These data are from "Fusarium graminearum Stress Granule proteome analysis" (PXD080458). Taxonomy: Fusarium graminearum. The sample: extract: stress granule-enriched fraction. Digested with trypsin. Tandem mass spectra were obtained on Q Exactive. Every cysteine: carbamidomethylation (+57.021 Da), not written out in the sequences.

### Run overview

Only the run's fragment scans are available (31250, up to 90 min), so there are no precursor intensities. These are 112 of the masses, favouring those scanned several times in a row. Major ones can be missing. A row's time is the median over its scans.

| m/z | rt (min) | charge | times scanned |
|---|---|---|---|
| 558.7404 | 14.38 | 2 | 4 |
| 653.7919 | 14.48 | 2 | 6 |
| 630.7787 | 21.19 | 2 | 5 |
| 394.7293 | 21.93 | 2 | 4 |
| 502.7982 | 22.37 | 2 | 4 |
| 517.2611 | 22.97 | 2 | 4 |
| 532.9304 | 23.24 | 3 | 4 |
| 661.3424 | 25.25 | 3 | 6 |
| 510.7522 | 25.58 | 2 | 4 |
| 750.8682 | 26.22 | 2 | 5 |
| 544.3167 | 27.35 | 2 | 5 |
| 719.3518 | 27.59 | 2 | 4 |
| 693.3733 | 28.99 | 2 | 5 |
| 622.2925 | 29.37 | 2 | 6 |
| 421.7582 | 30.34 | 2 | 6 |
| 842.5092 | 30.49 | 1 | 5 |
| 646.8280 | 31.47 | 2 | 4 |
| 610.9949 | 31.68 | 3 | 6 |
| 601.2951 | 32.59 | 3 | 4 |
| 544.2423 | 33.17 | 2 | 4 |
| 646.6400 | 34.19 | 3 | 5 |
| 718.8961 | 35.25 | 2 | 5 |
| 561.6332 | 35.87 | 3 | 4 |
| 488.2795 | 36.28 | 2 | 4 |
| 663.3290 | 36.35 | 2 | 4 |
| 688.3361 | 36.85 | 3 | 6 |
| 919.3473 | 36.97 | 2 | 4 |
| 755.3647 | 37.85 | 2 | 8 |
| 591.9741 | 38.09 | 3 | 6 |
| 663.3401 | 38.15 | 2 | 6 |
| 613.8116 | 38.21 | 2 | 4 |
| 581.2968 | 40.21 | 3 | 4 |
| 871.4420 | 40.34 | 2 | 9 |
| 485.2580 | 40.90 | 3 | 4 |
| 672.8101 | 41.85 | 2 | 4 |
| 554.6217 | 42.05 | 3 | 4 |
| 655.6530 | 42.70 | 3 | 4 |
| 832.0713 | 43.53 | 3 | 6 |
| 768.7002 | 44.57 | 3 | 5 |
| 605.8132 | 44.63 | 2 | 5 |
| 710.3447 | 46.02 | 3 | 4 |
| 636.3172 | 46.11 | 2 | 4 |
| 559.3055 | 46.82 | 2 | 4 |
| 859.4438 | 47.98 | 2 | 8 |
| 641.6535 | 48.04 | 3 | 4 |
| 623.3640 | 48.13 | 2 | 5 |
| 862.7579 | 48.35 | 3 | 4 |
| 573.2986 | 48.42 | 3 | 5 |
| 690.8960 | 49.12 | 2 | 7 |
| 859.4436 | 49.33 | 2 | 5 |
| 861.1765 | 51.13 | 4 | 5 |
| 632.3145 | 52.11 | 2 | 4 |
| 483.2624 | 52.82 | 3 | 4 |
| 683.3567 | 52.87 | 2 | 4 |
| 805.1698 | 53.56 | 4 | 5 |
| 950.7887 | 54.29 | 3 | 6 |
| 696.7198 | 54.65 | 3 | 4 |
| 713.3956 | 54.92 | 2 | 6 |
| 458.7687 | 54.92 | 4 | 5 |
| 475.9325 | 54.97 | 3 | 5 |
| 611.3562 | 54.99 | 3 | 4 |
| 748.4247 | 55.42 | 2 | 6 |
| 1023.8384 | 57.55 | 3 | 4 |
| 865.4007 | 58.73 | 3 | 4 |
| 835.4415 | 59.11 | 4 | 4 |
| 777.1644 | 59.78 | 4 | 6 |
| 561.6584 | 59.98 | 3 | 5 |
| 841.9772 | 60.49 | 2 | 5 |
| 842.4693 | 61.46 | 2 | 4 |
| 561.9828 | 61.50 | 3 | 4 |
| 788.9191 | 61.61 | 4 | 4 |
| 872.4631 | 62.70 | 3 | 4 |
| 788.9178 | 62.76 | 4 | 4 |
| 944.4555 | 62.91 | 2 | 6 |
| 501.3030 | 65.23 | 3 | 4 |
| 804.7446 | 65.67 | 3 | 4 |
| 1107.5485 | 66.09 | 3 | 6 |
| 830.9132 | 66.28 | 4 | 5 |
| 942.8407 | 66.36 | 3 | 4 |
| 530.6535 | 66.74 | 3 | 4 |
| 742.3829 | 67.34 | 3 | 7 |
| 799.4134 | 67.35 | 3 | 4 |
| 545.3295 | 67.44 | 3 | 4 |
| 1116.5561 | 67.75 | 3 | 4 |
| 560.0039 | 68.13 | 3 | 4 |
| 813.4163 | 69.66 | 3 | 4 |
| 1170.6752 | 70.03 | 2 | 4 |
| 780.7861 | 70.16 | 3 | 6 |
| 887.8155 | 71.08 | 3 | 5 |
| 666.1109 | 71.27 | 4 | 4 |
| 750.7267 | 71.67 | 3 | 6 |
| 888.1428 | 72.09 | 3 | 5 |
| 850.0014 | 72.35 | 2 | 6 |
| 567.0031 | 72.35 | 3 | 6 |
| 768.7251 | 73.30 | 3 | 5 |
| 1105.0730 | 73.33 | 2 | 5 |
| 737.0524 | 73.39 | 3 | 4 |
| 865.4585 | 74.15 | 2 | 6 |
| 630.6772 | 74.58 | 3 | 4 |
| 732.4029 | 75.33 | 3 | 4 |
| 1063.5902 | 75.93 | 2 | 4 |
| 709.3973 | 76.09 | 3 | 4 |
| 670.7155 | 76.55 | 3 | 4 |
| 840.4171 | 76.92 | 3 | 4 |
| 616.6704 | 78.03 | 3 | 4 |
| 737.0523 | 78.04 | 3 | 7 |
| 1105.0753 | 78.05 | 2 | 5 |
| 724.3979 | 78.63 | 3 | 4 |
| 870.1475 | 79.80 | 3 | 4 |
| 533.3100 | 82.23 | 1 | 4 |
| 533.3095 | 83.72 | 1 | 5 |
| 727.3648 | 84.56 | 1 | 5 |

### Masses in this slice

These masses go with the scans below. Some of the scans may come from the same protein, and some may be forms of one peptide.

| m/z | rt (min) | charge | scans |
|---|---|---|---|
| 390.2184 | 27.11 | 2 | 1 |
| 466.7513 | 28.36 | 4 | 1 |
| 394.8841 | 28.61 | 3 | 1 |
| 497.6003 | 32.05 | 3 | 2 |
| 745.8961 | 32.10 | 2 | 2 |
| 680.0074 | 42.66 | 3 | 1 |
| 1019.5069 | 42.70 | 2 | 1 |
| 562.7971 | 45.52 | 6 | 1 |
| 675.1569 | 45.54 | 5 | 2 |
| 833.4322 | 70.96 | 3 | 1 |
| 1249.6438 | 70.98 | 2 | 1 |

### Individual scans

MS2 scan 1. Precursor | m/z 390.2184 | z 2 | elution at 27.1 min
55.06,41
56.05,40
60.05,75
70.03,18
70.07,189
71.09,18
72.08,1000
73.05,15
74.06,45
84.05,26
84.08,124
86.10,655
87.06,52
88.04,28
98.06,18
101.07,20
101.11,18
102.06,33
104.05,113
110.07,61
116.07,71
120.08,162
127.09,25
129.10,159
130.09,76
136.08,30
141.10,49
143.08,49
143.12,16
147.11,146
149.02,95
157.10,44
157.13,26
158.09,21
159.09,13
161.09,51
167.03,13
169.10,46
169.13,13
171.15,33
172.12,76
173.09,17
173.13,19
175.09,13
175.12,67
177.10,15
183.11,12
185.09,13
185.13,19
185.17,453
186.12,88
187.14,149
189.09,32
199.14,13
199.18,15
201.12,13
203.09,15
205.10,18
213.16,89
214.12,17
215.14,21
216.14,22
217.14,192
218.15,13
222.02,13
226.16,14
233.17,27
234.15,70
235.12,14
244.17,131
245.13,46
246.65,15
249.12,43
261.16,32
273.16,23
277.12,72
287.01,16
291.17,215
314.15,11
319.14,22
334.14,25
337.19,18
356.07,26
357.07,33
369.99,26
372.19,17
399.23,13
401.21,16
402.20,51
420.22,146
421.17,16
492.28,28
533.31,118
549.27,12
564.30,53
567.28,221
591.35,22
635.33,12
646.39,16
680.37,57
Labelled peaks:
  60.05 Imm-S
  72.08 Imm-V
  84.05 Imm-E-H2O
  84.08 Imm-K-NH3
  86.10 Imm-L/I
  101.11 Imm-K
  102.06 Imm-E
  120.08 Imm-F
  129.10 y1-H2O
  130.09 y1-NH3
  147.11 y1
  185.17 a2
  213.16 b2
  216.14 y2-H2O
  233.17 internal-LF-CO
  234.15 y2
  249.12 internal-FE-CO
  261.16 internal-LF
  273.16 y3-H2O
  277.12 internal-FE
  291.17 y3
  334.14 internal-FEG
  402.20 y4-H2O
  420.22 y4
  421.17 internal-FEGS
  549.27 y5-H2O
  567.28 y5
  680.37 y6
ID: VLFEGSK - near certain

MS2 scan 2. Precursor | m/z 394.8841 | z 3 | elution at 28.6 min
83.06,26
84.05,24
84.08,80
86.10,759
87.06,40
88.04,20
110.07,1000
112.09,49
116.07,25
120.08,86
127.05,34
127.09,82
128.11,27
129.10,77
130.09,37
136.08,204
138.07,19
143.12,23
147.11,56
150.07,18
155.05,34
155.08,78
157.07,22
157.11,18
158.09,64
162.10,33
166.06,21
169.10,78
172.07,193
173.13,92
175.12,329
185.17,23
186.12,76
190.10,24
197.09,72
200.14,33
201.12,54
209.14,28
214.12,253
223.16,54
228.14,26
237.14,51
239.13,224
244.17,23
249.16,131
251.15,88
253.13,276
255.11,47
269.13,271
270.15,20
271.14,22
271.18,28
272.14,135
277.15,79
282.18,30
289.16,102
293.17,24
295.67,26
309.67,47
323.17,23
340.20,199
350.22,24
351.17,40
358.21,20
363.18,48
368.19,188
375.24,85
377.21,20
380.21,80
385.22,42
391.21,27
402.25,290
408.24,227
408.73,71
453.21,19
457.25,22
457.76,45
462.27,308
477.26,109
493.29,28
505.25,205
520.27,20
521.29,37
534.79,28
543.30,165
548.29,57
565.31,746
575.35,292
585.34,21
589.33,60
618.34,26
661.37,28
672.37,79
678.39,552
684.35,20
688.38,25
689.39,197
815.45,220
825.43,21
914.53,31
Labelled peaks:
  86.10 Imm-L/I
  87.06 Imm-N
  110.07 Imm-H
  112.09 Imm-R-NH3
  127.09 a2
  136.08 Imm-Y
  155.08 b2
  157.11 y1-H2O
  158.09 y1-NH3
  172.07 internal-GN
  175.12 y1
  186.12 internal-NV-CO
  200.14 internal-IN-CO
  209.14 internal-VH-CO
  214.12 internal-NV
  223.16 internal-HL-CO
  228.14 internal-IN
  237.14 internal-VH
  249.16 internal-LY-CO
  251.15 internal-HL
  253.13 b5++
  269.13 b3
  271.14 internal-GNV
  272.14 y2-NH3
  277.15 internal-LY
  289.16 y2
  309.67 b6++
  340.20 a4
  350.22 internal-VHL
  351.17 b4-NH3
  368.19 b4
  385.22 y3-NH3
  391.21 b7++
  402.25 y3
  457.76 y7++
  477.26 a5
  505.25 b5
  534.79 y9-NH3++
  543.30 y9++
  548.29 y4-NH3
  565.31 y4
  618.34 b6
  661.37 y5-NH3
  678.39 y5
  815.45 y6
  914.53 y7
ID: PGNVHLYINR - near certain

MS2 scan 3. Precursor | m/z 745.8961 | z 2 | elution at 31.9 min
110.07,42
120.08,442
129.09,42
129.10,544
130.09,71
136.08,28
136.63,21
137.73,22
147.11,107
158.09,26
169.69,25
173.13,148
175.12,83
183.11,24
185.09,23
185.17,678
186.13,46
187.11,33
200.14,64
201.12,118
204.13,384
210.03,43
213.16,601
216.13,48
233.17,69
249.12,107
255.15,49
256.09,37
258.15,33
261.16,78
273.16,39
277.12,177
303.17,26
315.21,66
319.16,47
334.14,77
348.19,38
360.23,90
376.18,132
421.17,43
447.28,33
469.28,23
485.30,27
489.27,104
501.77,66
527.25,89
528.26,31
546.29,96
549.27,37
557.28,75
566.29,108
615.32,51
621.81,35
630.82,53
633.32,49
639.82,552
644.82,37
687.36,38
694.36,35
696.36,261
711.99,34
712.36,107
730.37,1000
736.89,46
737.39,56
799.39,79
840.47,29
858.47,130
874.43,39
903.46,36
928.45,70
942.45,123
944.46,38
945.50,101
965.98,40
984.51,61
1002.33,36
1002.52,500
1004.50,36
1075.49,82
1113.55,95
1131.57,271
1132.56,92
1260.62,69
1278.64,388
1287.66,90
Against scan 1, this peptide measures about 711.36 Da heavier. Shared peaks include that scan's b2 and y1. Moved by the same mass: scan 1's y4 to 1131.57 (y12 here), y5 to 1278.64 (y13 here).
Labelled peaks:
  120.08 Imm-F
  129.10 y1-H2O
  130.09 y1-NH3
  147.11 y1
  185.09 internal-PS
  185.17 a2
  186.13 y2-H2O
  187.11 y2-NH3
  204.13 y2
  213.16 b2
  216.13 internal-SK
  233.17 internal-LF-CO
  249.12 internal-FE-CO
  255.15 internal-GSK-H2O
  258.15 internal-SGL
  261.16 internal-LF
  273.16 internal-GSK
  277.12 internal-FE
  319.16 y3
  334.14 internal-FEG
  360.23 b3
  376.18 y4
  421.17 internal-FEGS
  489.27 b4
  501.77 b10++
  527.25 internal-PSGLGN(deam)
  546.29 b5
  557.28 y12-H2O++
  566.29 y12++
  615.32 b6-H2O
  630.82 y13-H2O++
  633.32 b6
  639.82 y13++
  687.36 y14-H2O++
  696.36 y14++
  712.36 y8-H2O
  730.37 y8
  736.89 precursor-H2O++
  737.39 precursor-NH3++
  840.47 b8-H2O
  858.47 b8
  945.50 b9
  984.51 b10-H2O
  1002.52 b10
  1113.55 y12-H2O
  1131.57 y12
  1260.62 y13-H2O
  1278.64 y13
  1287.66 b13
ID: VLFEGSKPSGLGN(deam)GK - near certain

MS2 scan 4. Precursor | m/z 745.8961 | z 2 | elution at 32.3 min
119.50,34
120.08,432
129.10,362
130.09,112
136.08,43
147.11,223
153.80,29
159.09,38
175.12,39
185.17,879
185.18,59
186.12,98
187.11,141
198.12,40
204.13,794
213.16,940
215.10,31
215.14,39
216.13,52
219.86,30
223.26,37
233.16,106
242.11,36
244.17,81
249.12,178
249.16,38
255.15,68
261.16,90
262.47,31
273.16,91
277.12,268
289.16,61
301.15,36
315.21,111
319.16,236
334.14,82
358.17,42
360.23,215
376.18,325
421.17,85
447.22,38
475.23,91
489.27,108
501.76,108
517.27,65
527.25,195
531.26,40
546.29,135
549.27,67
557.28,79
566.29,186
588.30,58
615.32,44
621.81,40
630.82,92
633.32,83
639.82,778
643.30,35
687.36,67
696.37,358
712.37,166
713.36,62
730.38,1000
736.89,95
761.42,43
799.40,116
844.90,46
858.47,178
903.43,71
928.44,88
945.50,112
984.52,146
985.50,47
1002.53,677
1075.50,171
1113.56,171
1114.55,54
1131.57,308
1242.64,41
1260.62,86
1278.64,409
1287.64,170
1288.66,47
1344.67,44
The same precursor as scan 3 and at about the same time. Recurring here: that scan's y3, y4, y8, y12, y12++, y13, y13++ and y14++.
Labelled peaks:
  120.08 Imm-F
  129.10 y1-H2O
  130.09 y1-NH3
  147.11 y1
  185.17 a2
  186.12 y2-H2O
  187.11 y2-NH3
  198.12 internal-SK-H2O
  204.13 y2
  213.16 b2
  216.13 internal-SK
  233.16 internal-LF-CO
  242.11 internal-PSG
  249.12 internal-FE-CO
  255.15 internal-GSK-H2O
  261.16 internal-LF
  273.16 internal-GSK
  277.12 internal-FE
  301.15 y3-H2O
  319.16 y3
  334.14 internal-FEG
  358.17 y4-H2O
  360.23 b3
  376.18 y4
  421.17 internal-FEGS
  447.22 internal-LFEG
  489.27 b4
  501.76 b10++
  527.25 internal-PSGLGN(deam)
  546.29 b5
  557.28 y12-H2O++
  566.29 y12++
  615.32 b6-H2O
  630.82 y13-H2O++
  633.32 b6
  639.82 y13++
  687.36 y14-H2O++
  696.37 y14++
  712.37 y8-H2O
  730.38 y8
  736.89 precursor-H2O++
  761.42 b7
  858.47 b8
  945.50 b9
  984.52 b10-H2O
  985.50 b10-NH3
  1002.53 b10
  1113.56 y12-H2O
  1114.55 y12-NH3
  1131.57 y12
  1260.62 y13-H2O
  1278.64 y13
  1287.64 b13
  1344.67 b14
ID: VLFEGSKPSGLGN(deam)GK - near certain

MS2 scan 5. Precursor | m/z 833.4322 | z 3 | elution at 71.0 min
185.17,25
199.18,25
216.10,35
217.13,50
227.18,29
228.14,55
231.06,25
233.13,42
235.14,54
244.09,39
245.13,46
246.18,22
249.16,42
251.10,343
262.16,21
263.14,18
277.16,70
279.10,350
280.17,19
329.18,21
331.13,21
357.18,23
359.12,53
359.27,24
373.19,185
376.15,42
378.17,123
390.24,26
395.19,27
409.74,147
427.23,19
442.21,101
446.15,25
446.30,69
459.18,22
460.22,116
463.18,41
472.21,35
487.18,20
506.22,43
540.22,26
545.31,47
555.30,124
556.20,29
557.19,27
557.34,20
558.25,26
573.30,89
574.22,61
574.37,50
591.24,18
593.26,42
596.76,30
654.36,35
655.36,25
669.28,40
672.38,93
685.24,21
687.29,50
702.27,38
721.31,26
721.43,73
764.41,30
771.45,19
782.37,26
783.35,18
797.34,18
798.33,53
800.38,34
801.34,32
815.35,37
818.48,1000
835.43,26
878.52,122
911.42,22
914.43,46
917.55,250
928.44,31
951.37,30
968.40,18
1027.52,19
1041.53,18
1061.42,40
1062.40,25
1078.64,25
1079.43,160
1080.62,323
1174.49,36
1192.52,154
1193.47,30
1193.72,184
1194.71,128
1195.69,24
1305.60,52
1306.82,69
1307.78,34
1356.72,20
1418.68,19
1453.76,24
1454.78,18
Labelled peaks:
  199.18 internal-LL-CO
  216.10 internal-QS
  217.13 internal-PF-CO
  227.18 internal-LL
  228.14 internal-VQ
  231.06 internal-DD
  235.14 internal-YV-CO
  244.09 internal-DQ
  245.13 internal-PF
  246.18 y2
  249.16 internal-LY-CO
  251.10 a2
  263.14 internal-YV
  277.16 internal-LY
  279.10 b2
  329.18 internal-QSI
  331.13 internal-SGAD
  357.18 internal-DQL
  359.12 internal-DDQ
  359.27 y3
  373.19 internal-PFQ
  378.17 b3
  390.24 internal-LLY
  409.74 y7++
  446.30 y4
  460.22 internal-PFQS
  472.21 internal-DDQL
  506.22 b4
  557.34 y5-NH3
  573.30 internal-PFQSI
  593.26 b5
  672.38 internal-PFQSIV
  721.31 b7
  721.43 y6
  818.48 y7
  917.55 y8
  951.37 b9
  1061.42 b10-H2O
  1062.40 b10-NH3
  1079.43 b10
  1080.62 y9
  1174.49 b11-H2O
  1192.52 b11
  1305.60 b12
  1418.68 b13
ID: DYVQSGADDQLLLYVPFQSIVK - near certain

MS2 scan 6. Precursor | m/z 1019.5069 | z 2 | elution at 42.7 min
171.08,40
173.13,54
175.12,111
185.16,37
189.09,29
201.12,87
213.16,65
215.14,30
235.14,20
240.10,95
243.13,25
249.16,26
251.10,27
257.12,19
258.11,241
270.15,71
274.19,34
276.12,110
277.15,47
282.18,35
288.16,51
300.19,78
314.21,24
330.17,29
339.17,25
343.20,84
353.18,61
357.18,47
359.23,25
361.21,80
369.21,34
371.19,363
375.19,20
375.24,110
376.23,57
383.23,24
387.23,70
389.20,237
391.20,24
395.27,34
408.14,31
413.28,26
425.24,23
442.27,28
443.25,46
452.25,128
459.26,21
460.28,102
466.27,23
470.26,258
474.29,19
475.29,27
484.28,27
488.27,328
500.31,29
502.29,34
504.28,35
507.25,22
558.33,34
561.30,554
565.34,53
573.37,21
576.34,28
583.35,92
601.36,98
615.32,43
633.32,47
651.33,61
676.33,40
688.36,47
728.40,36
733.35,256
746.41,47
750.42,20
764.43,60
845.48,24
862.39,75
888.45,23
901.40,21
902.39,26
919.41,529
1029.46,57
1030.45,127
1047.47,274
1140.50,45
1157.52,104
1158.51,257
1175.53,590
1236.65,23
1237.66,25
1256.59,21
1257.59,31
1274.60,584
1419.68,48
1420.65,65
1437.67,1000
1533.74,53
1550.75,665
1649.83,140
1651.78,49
Labelled peaks:
  171.08 b2-H2O
  173.13 internal-SL-CO
  175.12 y1
  185.16 internal-LV-CO
  189.09 b2
  201.12 internal-SL
  213.16 internal-LV
  249.16 internal-IY-CO
  257.12 internal-QQ
  258.11 b3-H2O
  270.15 internal-SSL-H2O
  274.19 y2
  276.12 b3
  277.15 internal-IY
  282.18 internal-SLV-H2O
  288.16 internal-SSL
  300.19 internal-SLV
  330.17 internal-ETV
  361.21 a4
  371.19 b4-H2O
  375.24 y3
  376.23 internal-VIY
  387.23 internal-SSLV
  389.20 b4
  391.20 internal-YVQ
  413.28 internal-SLVI
  460.28 a5
  470.26 b5-H2O
  475.29 internal-VIYV
  488.27 b5
  504.28 y4
  561.30 y5
  573.37 a6
  583.35 b6-H2O
  601.36 b6
  676.33 y6
  733.35 y7
  746.41 b7-H2O
  764.43 b7
  845.48 b8-H2O
  862.39 y8
  901.40 y9-H2O
  902.39 y9-NH3
  919.41 y9
  1029.46 y10-H2O
  1030.45 y10-NH3
  1047.47 y10
  1157.52 y11-H2O
  1158.51 y11-NH3
  1175.53 y11
  1256.59 y12-H2O
  1257.59 y12-H2O isotope
  1274.60 y12
  1420.65 y13-NH3
  1437.67 y13
  1550.75 y14
  1649.83 y15
ID: TSSLVIYVQQGEGDGETVR - near certain

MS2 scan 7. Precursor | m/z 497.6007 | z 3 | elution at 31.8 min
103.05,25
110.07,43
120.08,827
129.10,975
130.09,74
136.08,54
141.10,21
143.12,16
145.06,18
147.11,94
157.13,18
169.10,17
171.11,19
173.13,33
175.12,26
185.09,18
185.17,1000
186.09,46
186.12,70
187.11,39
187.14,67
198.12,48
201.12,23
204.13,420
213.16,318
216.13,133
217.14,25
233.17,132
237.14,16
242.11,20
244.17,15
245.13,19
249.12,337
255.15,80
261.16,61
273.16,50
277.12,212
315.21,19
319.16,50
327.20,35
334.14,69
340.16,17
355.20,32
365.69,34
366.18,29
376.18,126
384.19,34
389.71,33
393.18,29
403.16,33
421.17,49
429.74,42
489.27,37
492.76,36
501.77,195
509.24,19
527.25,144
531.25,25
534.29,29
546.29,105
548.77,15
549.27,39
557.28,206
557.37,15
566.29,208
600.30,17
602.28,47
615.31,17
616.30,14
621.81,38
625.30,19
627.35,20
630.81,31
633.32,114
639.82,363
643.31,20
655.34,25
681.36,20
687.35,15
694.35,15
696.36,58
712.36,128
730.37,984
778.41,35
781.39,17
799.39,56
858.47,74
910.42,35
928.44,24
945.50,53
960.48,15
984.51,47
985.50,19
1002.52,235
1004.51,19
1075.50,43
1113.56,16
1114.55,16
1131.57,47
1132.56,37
Same neutral mass as scan 3, in a different charge state and at about the same time. The peaks in common include that scan's y2, y3, y4, y8, y12, y12++, y13++ and y14++.
Labelled peaks:
  120.08 Imm-F
  129.10 y1-H2O
  130.09 y1-NH3
  143.12 internal-GL-CO
  145.06 internal-GS
  147.11 y1
  171.11 internal-GL
  185.09 internal-PS
  185.17 a2
  186.12 y2-H2O
  187.11 y2-NH3
  198.12 internal-SK-H2O
  204.13 y2
  213.16 b2
  216.13 internal-SK
  233.17 internal-LF-CO
  242.11 internal-PSG
  249.12 internal-FE-CO
  255.15 internal-GSK-H2O
  261.16 internal-LF
  273.16 internal-GSK
  277.12 internal-FE
  319.16 y3
  334.14 internal-FEG
  355.20 internal-PSGL
  365.69 y8++
  376.18 y4
  421.17 internal-FEGS
  429.74 b8++
  489.27 b4
  492.76 b10-H2O++
  501.77 b10++
  527.25 internal-PSGLGN(deam)
  546.29 b5
  557.28 y12-H2O++
  566.29 y12++
  615.31 b6-H2O
  616.30 y7-NH3
  630.81 y13-H2O++
  633.32 b6
  639.82 y13++
  687.35 y14-H2O++
  696.36 y14++
  712.36 y8-H2O
  730.37 y8
  858.47 b8
  945.50 b9
  984.51 b10-H2O
  985.50 b10-NH3
  1002.52 b10
  1113.56 y12-H2O
  1114.55 y12-NH3
  1131.57 y12
ID: VLFEGSKPSGLGN(deam)GK - near certain

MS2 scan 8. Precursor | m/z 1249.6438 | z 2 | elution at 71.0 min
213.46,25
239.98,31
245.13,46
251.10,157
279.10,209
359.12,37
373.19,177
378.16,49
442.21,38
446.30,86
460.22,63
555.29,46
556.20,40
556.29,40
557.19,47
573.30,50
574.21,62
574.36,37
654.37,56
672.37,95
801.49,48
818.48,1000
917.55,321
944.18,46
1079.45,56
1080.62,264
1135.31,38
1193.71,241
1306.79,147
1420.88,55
Same neutral mass as scan 5, at another charge and at about the same time. Shared peaks include scan 5's b2, b3, y4, y7, y8 and y9.
Labelled peaks:
  245.13 internal-PF
  251.10 a2
  279.10 b2
  359.12 internal-DDQ
  373.19 internal-PFQ
  378.16 b3
  446.30 y4
  460.22 internal-PFQS
  573.30 internal-PFQSI
  574.36 y5
  818.48 y7
  917.55 y8
  1080.62 y9
  1193.71 y10
  1306.79 y11
ID: DYVQSGADDQLLLYVPFQSIVK - very likely

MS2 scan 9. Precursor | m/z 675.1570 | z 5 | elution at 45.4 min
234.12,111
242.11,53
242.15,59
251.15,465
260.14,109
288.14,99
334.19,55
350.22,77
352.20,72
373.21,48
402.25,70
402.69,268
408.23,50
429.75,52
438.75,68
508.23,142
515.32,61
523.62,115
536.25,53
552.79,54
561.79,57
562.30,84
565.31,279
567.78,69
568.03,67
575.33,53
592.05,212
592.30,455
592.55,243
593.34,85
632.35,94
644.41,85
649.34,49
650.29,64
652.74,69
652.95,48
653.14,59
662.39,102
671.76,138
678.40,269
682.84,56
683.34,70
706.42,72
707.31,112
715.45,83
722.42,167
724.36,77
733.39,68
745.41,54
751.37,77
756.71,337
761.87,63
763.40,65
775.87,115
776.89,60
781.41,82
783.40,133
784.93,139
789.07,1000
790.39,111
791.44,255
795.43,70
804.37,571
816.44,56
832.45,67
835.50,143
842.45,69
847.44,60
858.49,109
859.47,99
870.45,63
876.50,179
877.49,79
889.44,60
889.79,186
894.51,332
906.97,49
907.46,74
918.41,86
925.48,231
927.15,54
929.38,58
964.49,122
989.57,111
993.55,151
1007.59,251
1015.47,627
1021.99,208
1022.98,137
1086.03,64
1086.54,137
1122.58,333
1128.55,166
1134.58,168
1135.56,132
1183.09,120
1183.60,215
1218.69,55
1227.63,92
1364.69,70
Against scan 2, this peptide measures about 2189.12 Da heavier. Shared peaks include scan 2's y3, y4 and y5.
Labelled peaks:
  251.15 b2
  334.19 b3-H2O
  350.22 internal-VHL
  352.20 b3
  402.25 y3
  408.23 y6++
  438.75 b8-H2O++
  523.62 y13+++
  565.31 y4
  575.33 b5-H2O
  593.34 b5
  671.76 precursor-NH3^5
  678.40 y5
  706.42 b6
  724.36 y18+++
  756.71 y19+++
  784.93 y13++
  789.07 y20+++
  842.45 y14++
  876.50 b8-H2O
  877.49 b8-NH3
  889.44 y23+++
  894.51 b8
  906.97 y15++
  907.46 y15++ isotope
  927.15 y24+++
  964.49 y16++
  989.57 b9-H2O
  1007.59 b9
  1021.99 y17++
  1086.03 y18++
  1086.54 y18++ isotope
  1134.58 y19++
  1183.09 y20++
  1183.60 y20++ isotope
ID: LHTLQLTSLPPKDDEDVMRPGNVHLYINR - near certain

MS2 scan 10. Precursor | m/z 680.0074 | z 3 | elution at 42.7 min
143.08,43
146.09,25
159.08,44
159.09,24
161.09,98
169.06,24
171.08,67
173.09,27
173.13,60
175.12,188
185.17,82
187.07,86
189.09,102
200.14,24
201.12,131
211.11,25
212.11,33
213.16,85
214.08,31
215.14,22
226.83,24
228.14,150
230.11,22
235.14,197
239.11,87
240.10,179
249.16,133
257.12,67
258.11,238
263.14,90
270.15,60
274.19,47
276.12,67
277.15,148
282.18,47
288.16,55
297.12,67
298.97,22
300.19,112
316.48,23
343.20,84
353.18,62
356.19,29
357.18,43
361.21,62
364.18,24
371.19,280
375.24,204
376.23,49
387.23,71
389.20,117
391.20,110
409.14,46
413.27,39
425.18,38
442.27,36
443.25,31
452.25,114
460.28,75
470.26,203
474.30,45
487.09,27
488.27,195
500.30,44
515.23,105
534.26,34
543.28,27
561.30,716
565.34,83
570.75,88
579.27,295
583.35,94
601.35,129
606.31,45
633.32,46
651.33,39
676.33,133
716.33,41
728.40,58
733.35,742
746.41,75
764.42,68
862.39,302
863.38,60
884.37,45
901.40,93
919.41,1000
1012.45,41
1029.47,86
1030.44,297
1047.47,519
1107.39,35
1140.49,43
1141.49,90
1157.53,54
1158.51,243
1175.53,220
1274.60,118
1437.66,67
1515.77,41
The same neutral mass as scan 6, in a different charge state and at about the same time. Shared peaks include that scan's y6, y7, y8, y9, y10, y11, y12 and y13.
Labelled peaks:
  159.08 internal-GE-CO
  161.09 a2
  169.06 internal-GE-H2O
  171.08 b2-H2O
  173.13 internal-SL-CO
  175.12 y1
  185.17 internal-LV-CO
  187.07 internal-GE
  189.09 b2
  200.14 internal-VQ-CO
  201.12 internal-SL
  213.16 internal-LV
  228.14 internal-VQ
  235.14 internal-YV-CO
  249.16 internal-IY-CO
  257.12 internal-QQ
  258.11 b3-H2O
  263.14 internal-YV
  270.15 internal-SSL-H2O
  274.19 y2
  276.12 b3
  277.15 internal-IY
  282.18 internal-SLV-H2O
  288.16 internal-SSL
  300.19 internal-SLV
  356.19 internal-VQQ
  361.21 a4
  371.19 b4-H2O
  375.24 y3
  376.23 internal-VIY
  387.23 internal-SSLV
  389.20 b4
  391.20 internal-YVQ
  413.27 internal-SLVI
  460.28 a5
  470.26 b5-H2O
  488.27 b5
  515.23 y10-H2O++
  543.28 y5-H2O
  561.30 y5
  579.27 y11-H2O++
  583.35 b6-H2O
  601.35 b6
  676.33 y6
  733.35 y7
  746.41 b7-H2O
  764.42 b7
  862.39 y8
  901.40 y9-H2O
  919.41 y9
  1029.47 y10-H2O
  1030.44 y10-NH3
  1047.47 y10
  1157.53 y11-H2O
  1158.51 y11-NH3
  1175.53 y11
  1274.60 y12
  1437.66 y13
ID: TSSLVIYVQQGEGDGETVR - near certain

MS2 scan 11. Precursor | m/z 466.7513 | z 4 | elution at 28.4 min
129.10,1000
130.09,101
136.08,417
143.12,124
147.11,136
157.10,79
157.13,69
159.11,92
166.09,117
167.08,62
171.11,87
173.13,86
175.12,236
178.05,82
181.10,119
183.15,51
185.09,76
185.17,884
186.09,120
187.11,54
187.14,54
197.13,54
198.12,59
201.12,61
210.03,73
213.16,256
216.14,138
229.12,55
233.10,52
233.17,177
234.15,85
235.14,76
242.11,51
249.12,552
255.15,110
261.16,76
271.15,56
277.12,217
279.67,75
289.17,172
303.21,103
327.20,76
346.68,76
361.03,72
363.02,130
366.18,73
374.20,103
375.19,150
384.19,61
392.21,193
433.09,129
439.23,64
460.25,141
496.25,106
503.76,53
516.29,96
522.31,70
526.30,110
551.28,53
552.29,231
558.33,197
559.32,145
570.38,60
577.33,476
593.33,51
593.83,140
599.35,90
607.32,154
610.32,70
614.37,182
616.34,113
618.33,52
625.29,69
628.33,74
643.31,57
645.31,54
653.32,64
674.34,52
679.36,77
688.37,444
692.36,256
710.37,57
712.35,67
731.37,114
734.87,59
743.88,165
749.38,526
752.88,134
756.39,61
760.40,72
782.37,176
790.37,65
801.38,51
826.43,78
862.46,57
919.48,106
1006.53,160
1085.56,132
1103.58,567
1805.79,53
Compared with scan 7, the neutral mass is about 373.20 Da heavier. Recurring here: that scan's b2 and y1. Moved by the same mass, divided by the ion's charge: that scan's y2 to 577.33 (y6 here), y3 to 692.36 (y7 here), y4 to 749.38 (y8 here), y8 to 1103.58 (y12 here), y8++ to 552.29 (y12++ here).
Labelled peaks:
  129.10 y1-H2O
  130.09 y1-NH3
  143.12 internal-GL-CO
  147.11 y1
  157.10 internal-PS-CO
  167.08 internal-PS-H2O
  171.11 internal-GL
  185.09 internal-PS
  185.17 a2
  213.16 b2
  216.14 y2-H2O
  233.17 internal-LF-CO
  234.15 y2
  242.11 internal-PSG
  249.12 internal-FE-CO
  261.16 internal-LF
  277.12 internal-FE
  289.17 y6++
  346.68 y7++
  374.20 y4-H2O
  375.19 y8++
  392.21 y4
  460.25 y10++
  503.76 y11++
  551.28 y17+++
  552.29 y12++
  559.32 y6-H2O
  577.33 y6
  607.32 y13-H2O++
  616.34 y13++
  674.34 y7-H2O
  679.36 y15-H2O++
  688.37 y15++
  692.36 y7
  731.37 y8-H2O
  743.88 y16-H2O++
  749.38 y8
  752.88 y16++
  756.39 b16-H2O++
  826.43 y17++
  862.46 y9
  919.48 y10
  1006.53 y11
  1085.56 y12-H2O
  1103.58 y12
ID: VLFEGSKPSGLGN(deam)GKGTSK - near certain

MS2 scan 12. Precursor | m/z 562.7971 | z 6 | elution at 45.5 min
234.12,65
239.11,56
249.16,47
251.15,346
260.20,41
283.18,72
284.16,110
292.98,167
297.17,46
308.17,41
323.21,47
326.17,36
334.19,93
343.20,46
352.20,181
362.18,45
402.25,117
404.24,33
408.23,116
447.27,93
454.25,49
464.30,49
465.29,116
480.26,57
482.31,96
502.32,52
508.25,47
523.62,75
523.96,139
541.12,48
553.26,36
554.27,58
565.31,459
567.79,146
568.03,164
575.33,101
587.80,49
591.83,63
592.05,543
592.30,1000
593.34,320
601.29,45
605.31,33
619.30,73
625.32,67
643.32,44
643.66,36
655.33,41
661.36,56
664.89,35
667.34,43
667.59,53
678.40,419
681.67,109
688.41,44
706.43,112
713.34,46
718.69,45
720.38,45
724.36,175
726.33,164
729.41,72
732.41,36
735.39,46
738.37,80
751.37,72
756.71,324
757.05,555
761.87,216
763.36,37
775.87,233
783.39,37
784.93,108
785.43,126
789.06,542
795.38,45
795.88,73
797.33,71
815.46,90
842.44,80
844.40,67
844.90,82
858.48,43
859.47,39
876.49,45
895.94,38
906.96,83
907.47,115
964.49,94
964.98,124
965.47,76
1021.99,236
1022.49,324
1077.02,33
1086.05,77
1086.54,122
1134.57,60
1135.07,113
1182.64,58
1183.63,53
Same neutral mass as scan 9, in a different charge state and at about the same time. Shared peaks include scan 9's y15++, y16++, y17++, y18++, y18+++, y19++, y19+++ and y20+++.
Labelled peaks:
  239.11 internal-HT
  251.15 b2
  297.17 b5++
  323.21 internal-PPK
  334.19 b3-H2O
  343.20 internal-TLQ
  352.20 b3
  402.25 y3
  404.24 b7++
  408.23 y6++
  447.27 b4-H2O
  465.29 b4
  480.26 internal-HTLQ
  523.62 y13+++
  523.96 y13+++ isotope
  553.26 internal-PPKDD
  565.31 y4
  575.33 b5-H2O
  591.83 y10++
  593.34 b5
  643.32 y16+++
  661.36 y5-NH3
  678.40 y5
  681.67 y17+++
  688.41 b6-H2O
  706.43 b6
  724.36 y18+++
  735.39 y12++
  756.71 y19+++
  757.05 y19+++ isotope
  784.93 y13++
  785.43 y13++ isotope
  789.06 y20+++
  815.46 y6
  842.44 y14++
  876.49 b8-H2O
  906.96 y15++
  964.49 y16++
  964.98 y16++ isotope
  1021.99 y17++
  1022.49 y17++ isotope
  1077.02 y18-H2O++
  1086.05 y18++
  1134.57 y19++
  1135.07 y19++ isotope
  1182.64 y10
ID: LHTLQLTSLPPKDDEDVMRPGNVHLYINR - near certain

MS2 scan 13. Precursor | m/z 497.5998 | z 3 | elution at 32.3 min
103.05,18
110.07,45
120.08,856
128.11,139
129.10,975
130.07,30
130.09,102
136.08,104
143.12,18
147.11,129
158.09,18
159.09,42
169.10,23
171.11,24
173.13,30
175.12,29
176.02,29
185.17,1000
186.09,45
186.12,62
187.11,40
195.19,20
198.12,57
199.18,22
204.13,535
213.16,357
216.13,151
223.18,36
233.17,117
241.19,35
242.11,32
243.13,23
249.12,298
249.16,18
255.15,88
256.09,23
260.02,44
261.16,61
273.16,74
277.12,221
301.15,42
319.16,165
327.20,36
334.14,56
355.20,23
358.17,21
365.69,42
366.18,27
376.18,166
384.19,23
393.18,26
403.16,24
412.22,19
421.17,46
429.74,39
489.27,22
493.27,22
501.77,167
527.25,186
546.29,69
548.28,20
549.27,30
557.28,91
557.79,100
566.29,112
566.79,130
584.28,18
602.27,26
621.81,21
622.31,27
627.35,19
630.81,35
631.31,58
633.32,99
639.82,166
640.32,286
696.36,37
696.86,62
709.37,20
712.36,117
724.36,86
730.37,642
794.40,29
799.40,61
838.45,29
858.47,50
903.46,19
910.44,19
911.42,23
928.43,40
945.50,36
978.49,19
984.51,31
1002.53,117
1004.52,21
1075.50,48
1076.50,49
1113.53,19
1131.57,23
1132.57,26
Same neutral mass as scan 3, at another charge and at about the same time. Shared peaks include scan 3's y2, y3, y4, y8, y12, y12++, y13++ and y14++.
Labelled peaks:
  120.08 Imm-F
  129.10 y1-H2O
  130.09 y1-NH3
  143.12 internal-GL-CO
  147.11 y1
  171.11 internal-GL
  185.17 a2
  186.12 y2-H2O
  187.11 y2-NH3
  198.12 internal-SK-H2O
  204.13 y2
  213.16 b2
  216.13 internal-SK
  233.17 internal-LF-CO
  242.11 internal-PSG
  249.12 internal-FE-CO
  255.15 internal-GSK-H2O
  261.16 internal-LF
  273.16 internal-GSK
  277.12 internal-FE
  301.15 y3-H2O
  319.16 y3
  334.14 internal-FEG
  355.20 internal-PSGL
  358.17 y4-H2O
  365.69 y8++
  376.18 y4
  412.22 internal-PSGLG
  421.17 internal-FEGS
  429.74 b8++
  489.27 b4
  501.77 b10++
  527.25 internal-PSGLGN(deam)
  546.29 b5
  557.28 y12-H2O++
  557.79 y12-H2O++ isotope
  566.29 y12++
  566.79 y12++ isotope
  630.81 y13-H2O++
  631.31 y13-NH3++
  633.32 b6
  639.82 y13++
  696.36 y14++
  696.86 y14++ isotope
  712.36 y8-H2O
  730.37 y8
  858.47 b8
  984.51 b10-H2O
  1002.53 b10
  1131.57 y12
  1132.57 y12 isotope
ID: VLFEGSKPSGLGN(deam)GK - near certain

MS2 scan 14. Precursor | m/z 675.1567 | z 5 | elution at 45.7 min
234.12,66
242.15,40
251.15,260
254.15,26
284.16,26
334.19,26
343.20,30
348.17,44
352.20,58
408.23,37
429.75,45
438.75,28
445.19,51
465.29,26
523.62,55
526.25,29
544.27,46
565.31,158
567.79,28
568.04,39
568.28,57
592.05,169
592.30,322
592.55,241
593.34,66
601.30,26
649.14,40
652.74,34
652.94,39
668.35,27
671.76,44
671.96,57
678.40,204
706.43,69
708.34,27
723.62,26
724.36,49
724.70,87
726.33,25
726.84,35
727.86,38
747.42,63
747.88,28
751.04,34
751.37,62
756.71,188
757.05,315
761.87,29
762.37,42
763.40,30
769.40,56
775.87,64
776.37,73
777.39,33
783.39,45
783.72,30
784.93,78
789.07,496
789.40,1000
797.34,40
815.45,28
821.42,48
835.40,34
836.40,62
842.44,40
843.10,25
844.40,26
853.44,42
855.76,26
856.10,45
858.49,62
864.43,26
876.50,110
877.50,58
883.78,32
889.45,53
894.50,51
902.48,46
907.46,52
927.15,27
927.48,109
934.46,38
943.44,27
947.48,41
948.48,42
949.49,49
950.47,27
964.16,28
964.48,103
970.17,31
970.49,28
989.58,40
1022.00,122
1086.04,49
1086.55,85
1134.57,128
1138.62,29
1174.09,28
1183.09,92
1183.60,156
The same precursor as scan 9 and at about the same time. Shared peaks include that scan's y18++, y18+++, y19++, y19+++, y20++, y20+++, y23+++ and y24+++.
Labelled peaks:
  251.15 b2
  334.19 b3-H2O
  343.20 internal-TLQ
  352.20 b3
  408.23 y6++
  438.75 b8-H2O++
  465.29 b4
  523.62 y13+++
  565.31 y4
  593.34 b5
  671.76 precursor-NH3^5
  671.96 precursor-NH3^5 isotope
  678.40 y5
  706.43 b6
  724.36 y18+++
  724.70 y18+++ isotope
  756.71 y19+++
  757.05 y19+++ isotope
  784.93 y13++
  789.07 y20+++
  789.40 y20+++ isotope
  815.45 y6
  842.44 y14++
  855.76 y22+++
  856.10 y22+++ isotope
  876.50 b8-H2O
  889.45 y23+++
  894.50 b8
  927.15 y24+++
  964.48 y16++
  989.58 b9-H2O
  1022.00 y17++
  1086.04 y18++
  1086.55 b19-H2O++
  1134.57 y19++
  1174.09 y20-H2O++
  1183.09 y20++
  1183.60 y20++ isotope
ID: LHTLQLTSLPPKDDEDVMRPGNVHLYINR - near certain

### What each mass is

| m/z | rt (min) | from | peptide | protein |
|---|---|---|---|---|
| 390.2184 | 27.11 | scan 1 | VLFEGSK | Chromosome 1, complete genome (I1RBY8) |
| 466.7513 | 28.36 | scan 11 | VLFEGSKPSGLGN(deam)GKGTSK | Chromosome 1, complete genome (I1RBY8) |
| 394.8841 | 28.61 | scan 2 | PGNVHLYINR | Chromosome 1, complete genome (I1RBY8) |
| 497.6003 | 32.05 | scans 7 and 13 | VLFEGSKPSGLGN(deam)GK | Chromosome 1, complete genome (I1RBY8) |
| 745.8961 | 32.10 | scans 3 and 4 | VLFEGSKPSGLGN(deam)GK | Chromosome 1, complete genome (I1RBY8) |
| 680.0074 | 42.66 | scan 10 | TSSLVIYVQQGEGDGETVR | Chromosome 1, complete genome (I1RBY8) |
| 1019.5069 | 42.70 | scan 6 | TSSLVIYVQQGEGDGETVR | Chromosome 1, complete genome (I1RBY8) |
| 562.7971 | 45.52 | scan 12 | LHTLQLTSLPPKDDEDVMRPGNVHLYINR | Chromosome 1, complete genome (I1RBY8) |
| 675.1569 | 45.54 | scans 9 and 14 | LHTLQLTSLPPKDDEDVMRPGNVHLYINR | Chromosome 1, complete genome (I1RBY8) |
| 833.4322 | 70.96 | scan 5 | DYVQSGADDQLLLYVPFQSIVK | Chromosome 1, complete genome (I1RBY8) |
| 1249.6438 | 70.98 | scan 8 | DYVQSGADDQLLLYVPFQSIVK | Chromosome 1, complete genome (I1RBY8) |

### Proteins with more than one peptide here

- Scans 1, 2, 3, 4, 5, 6, 7, 8, 9, 10, 11, 12, 13 and 14: 7 peptides of Chromosome 1, complete genome (FG01085.1, I1RBY8, Gibberella zeae). These scans cover residues 164-233 and 276-294 of its 320 residues.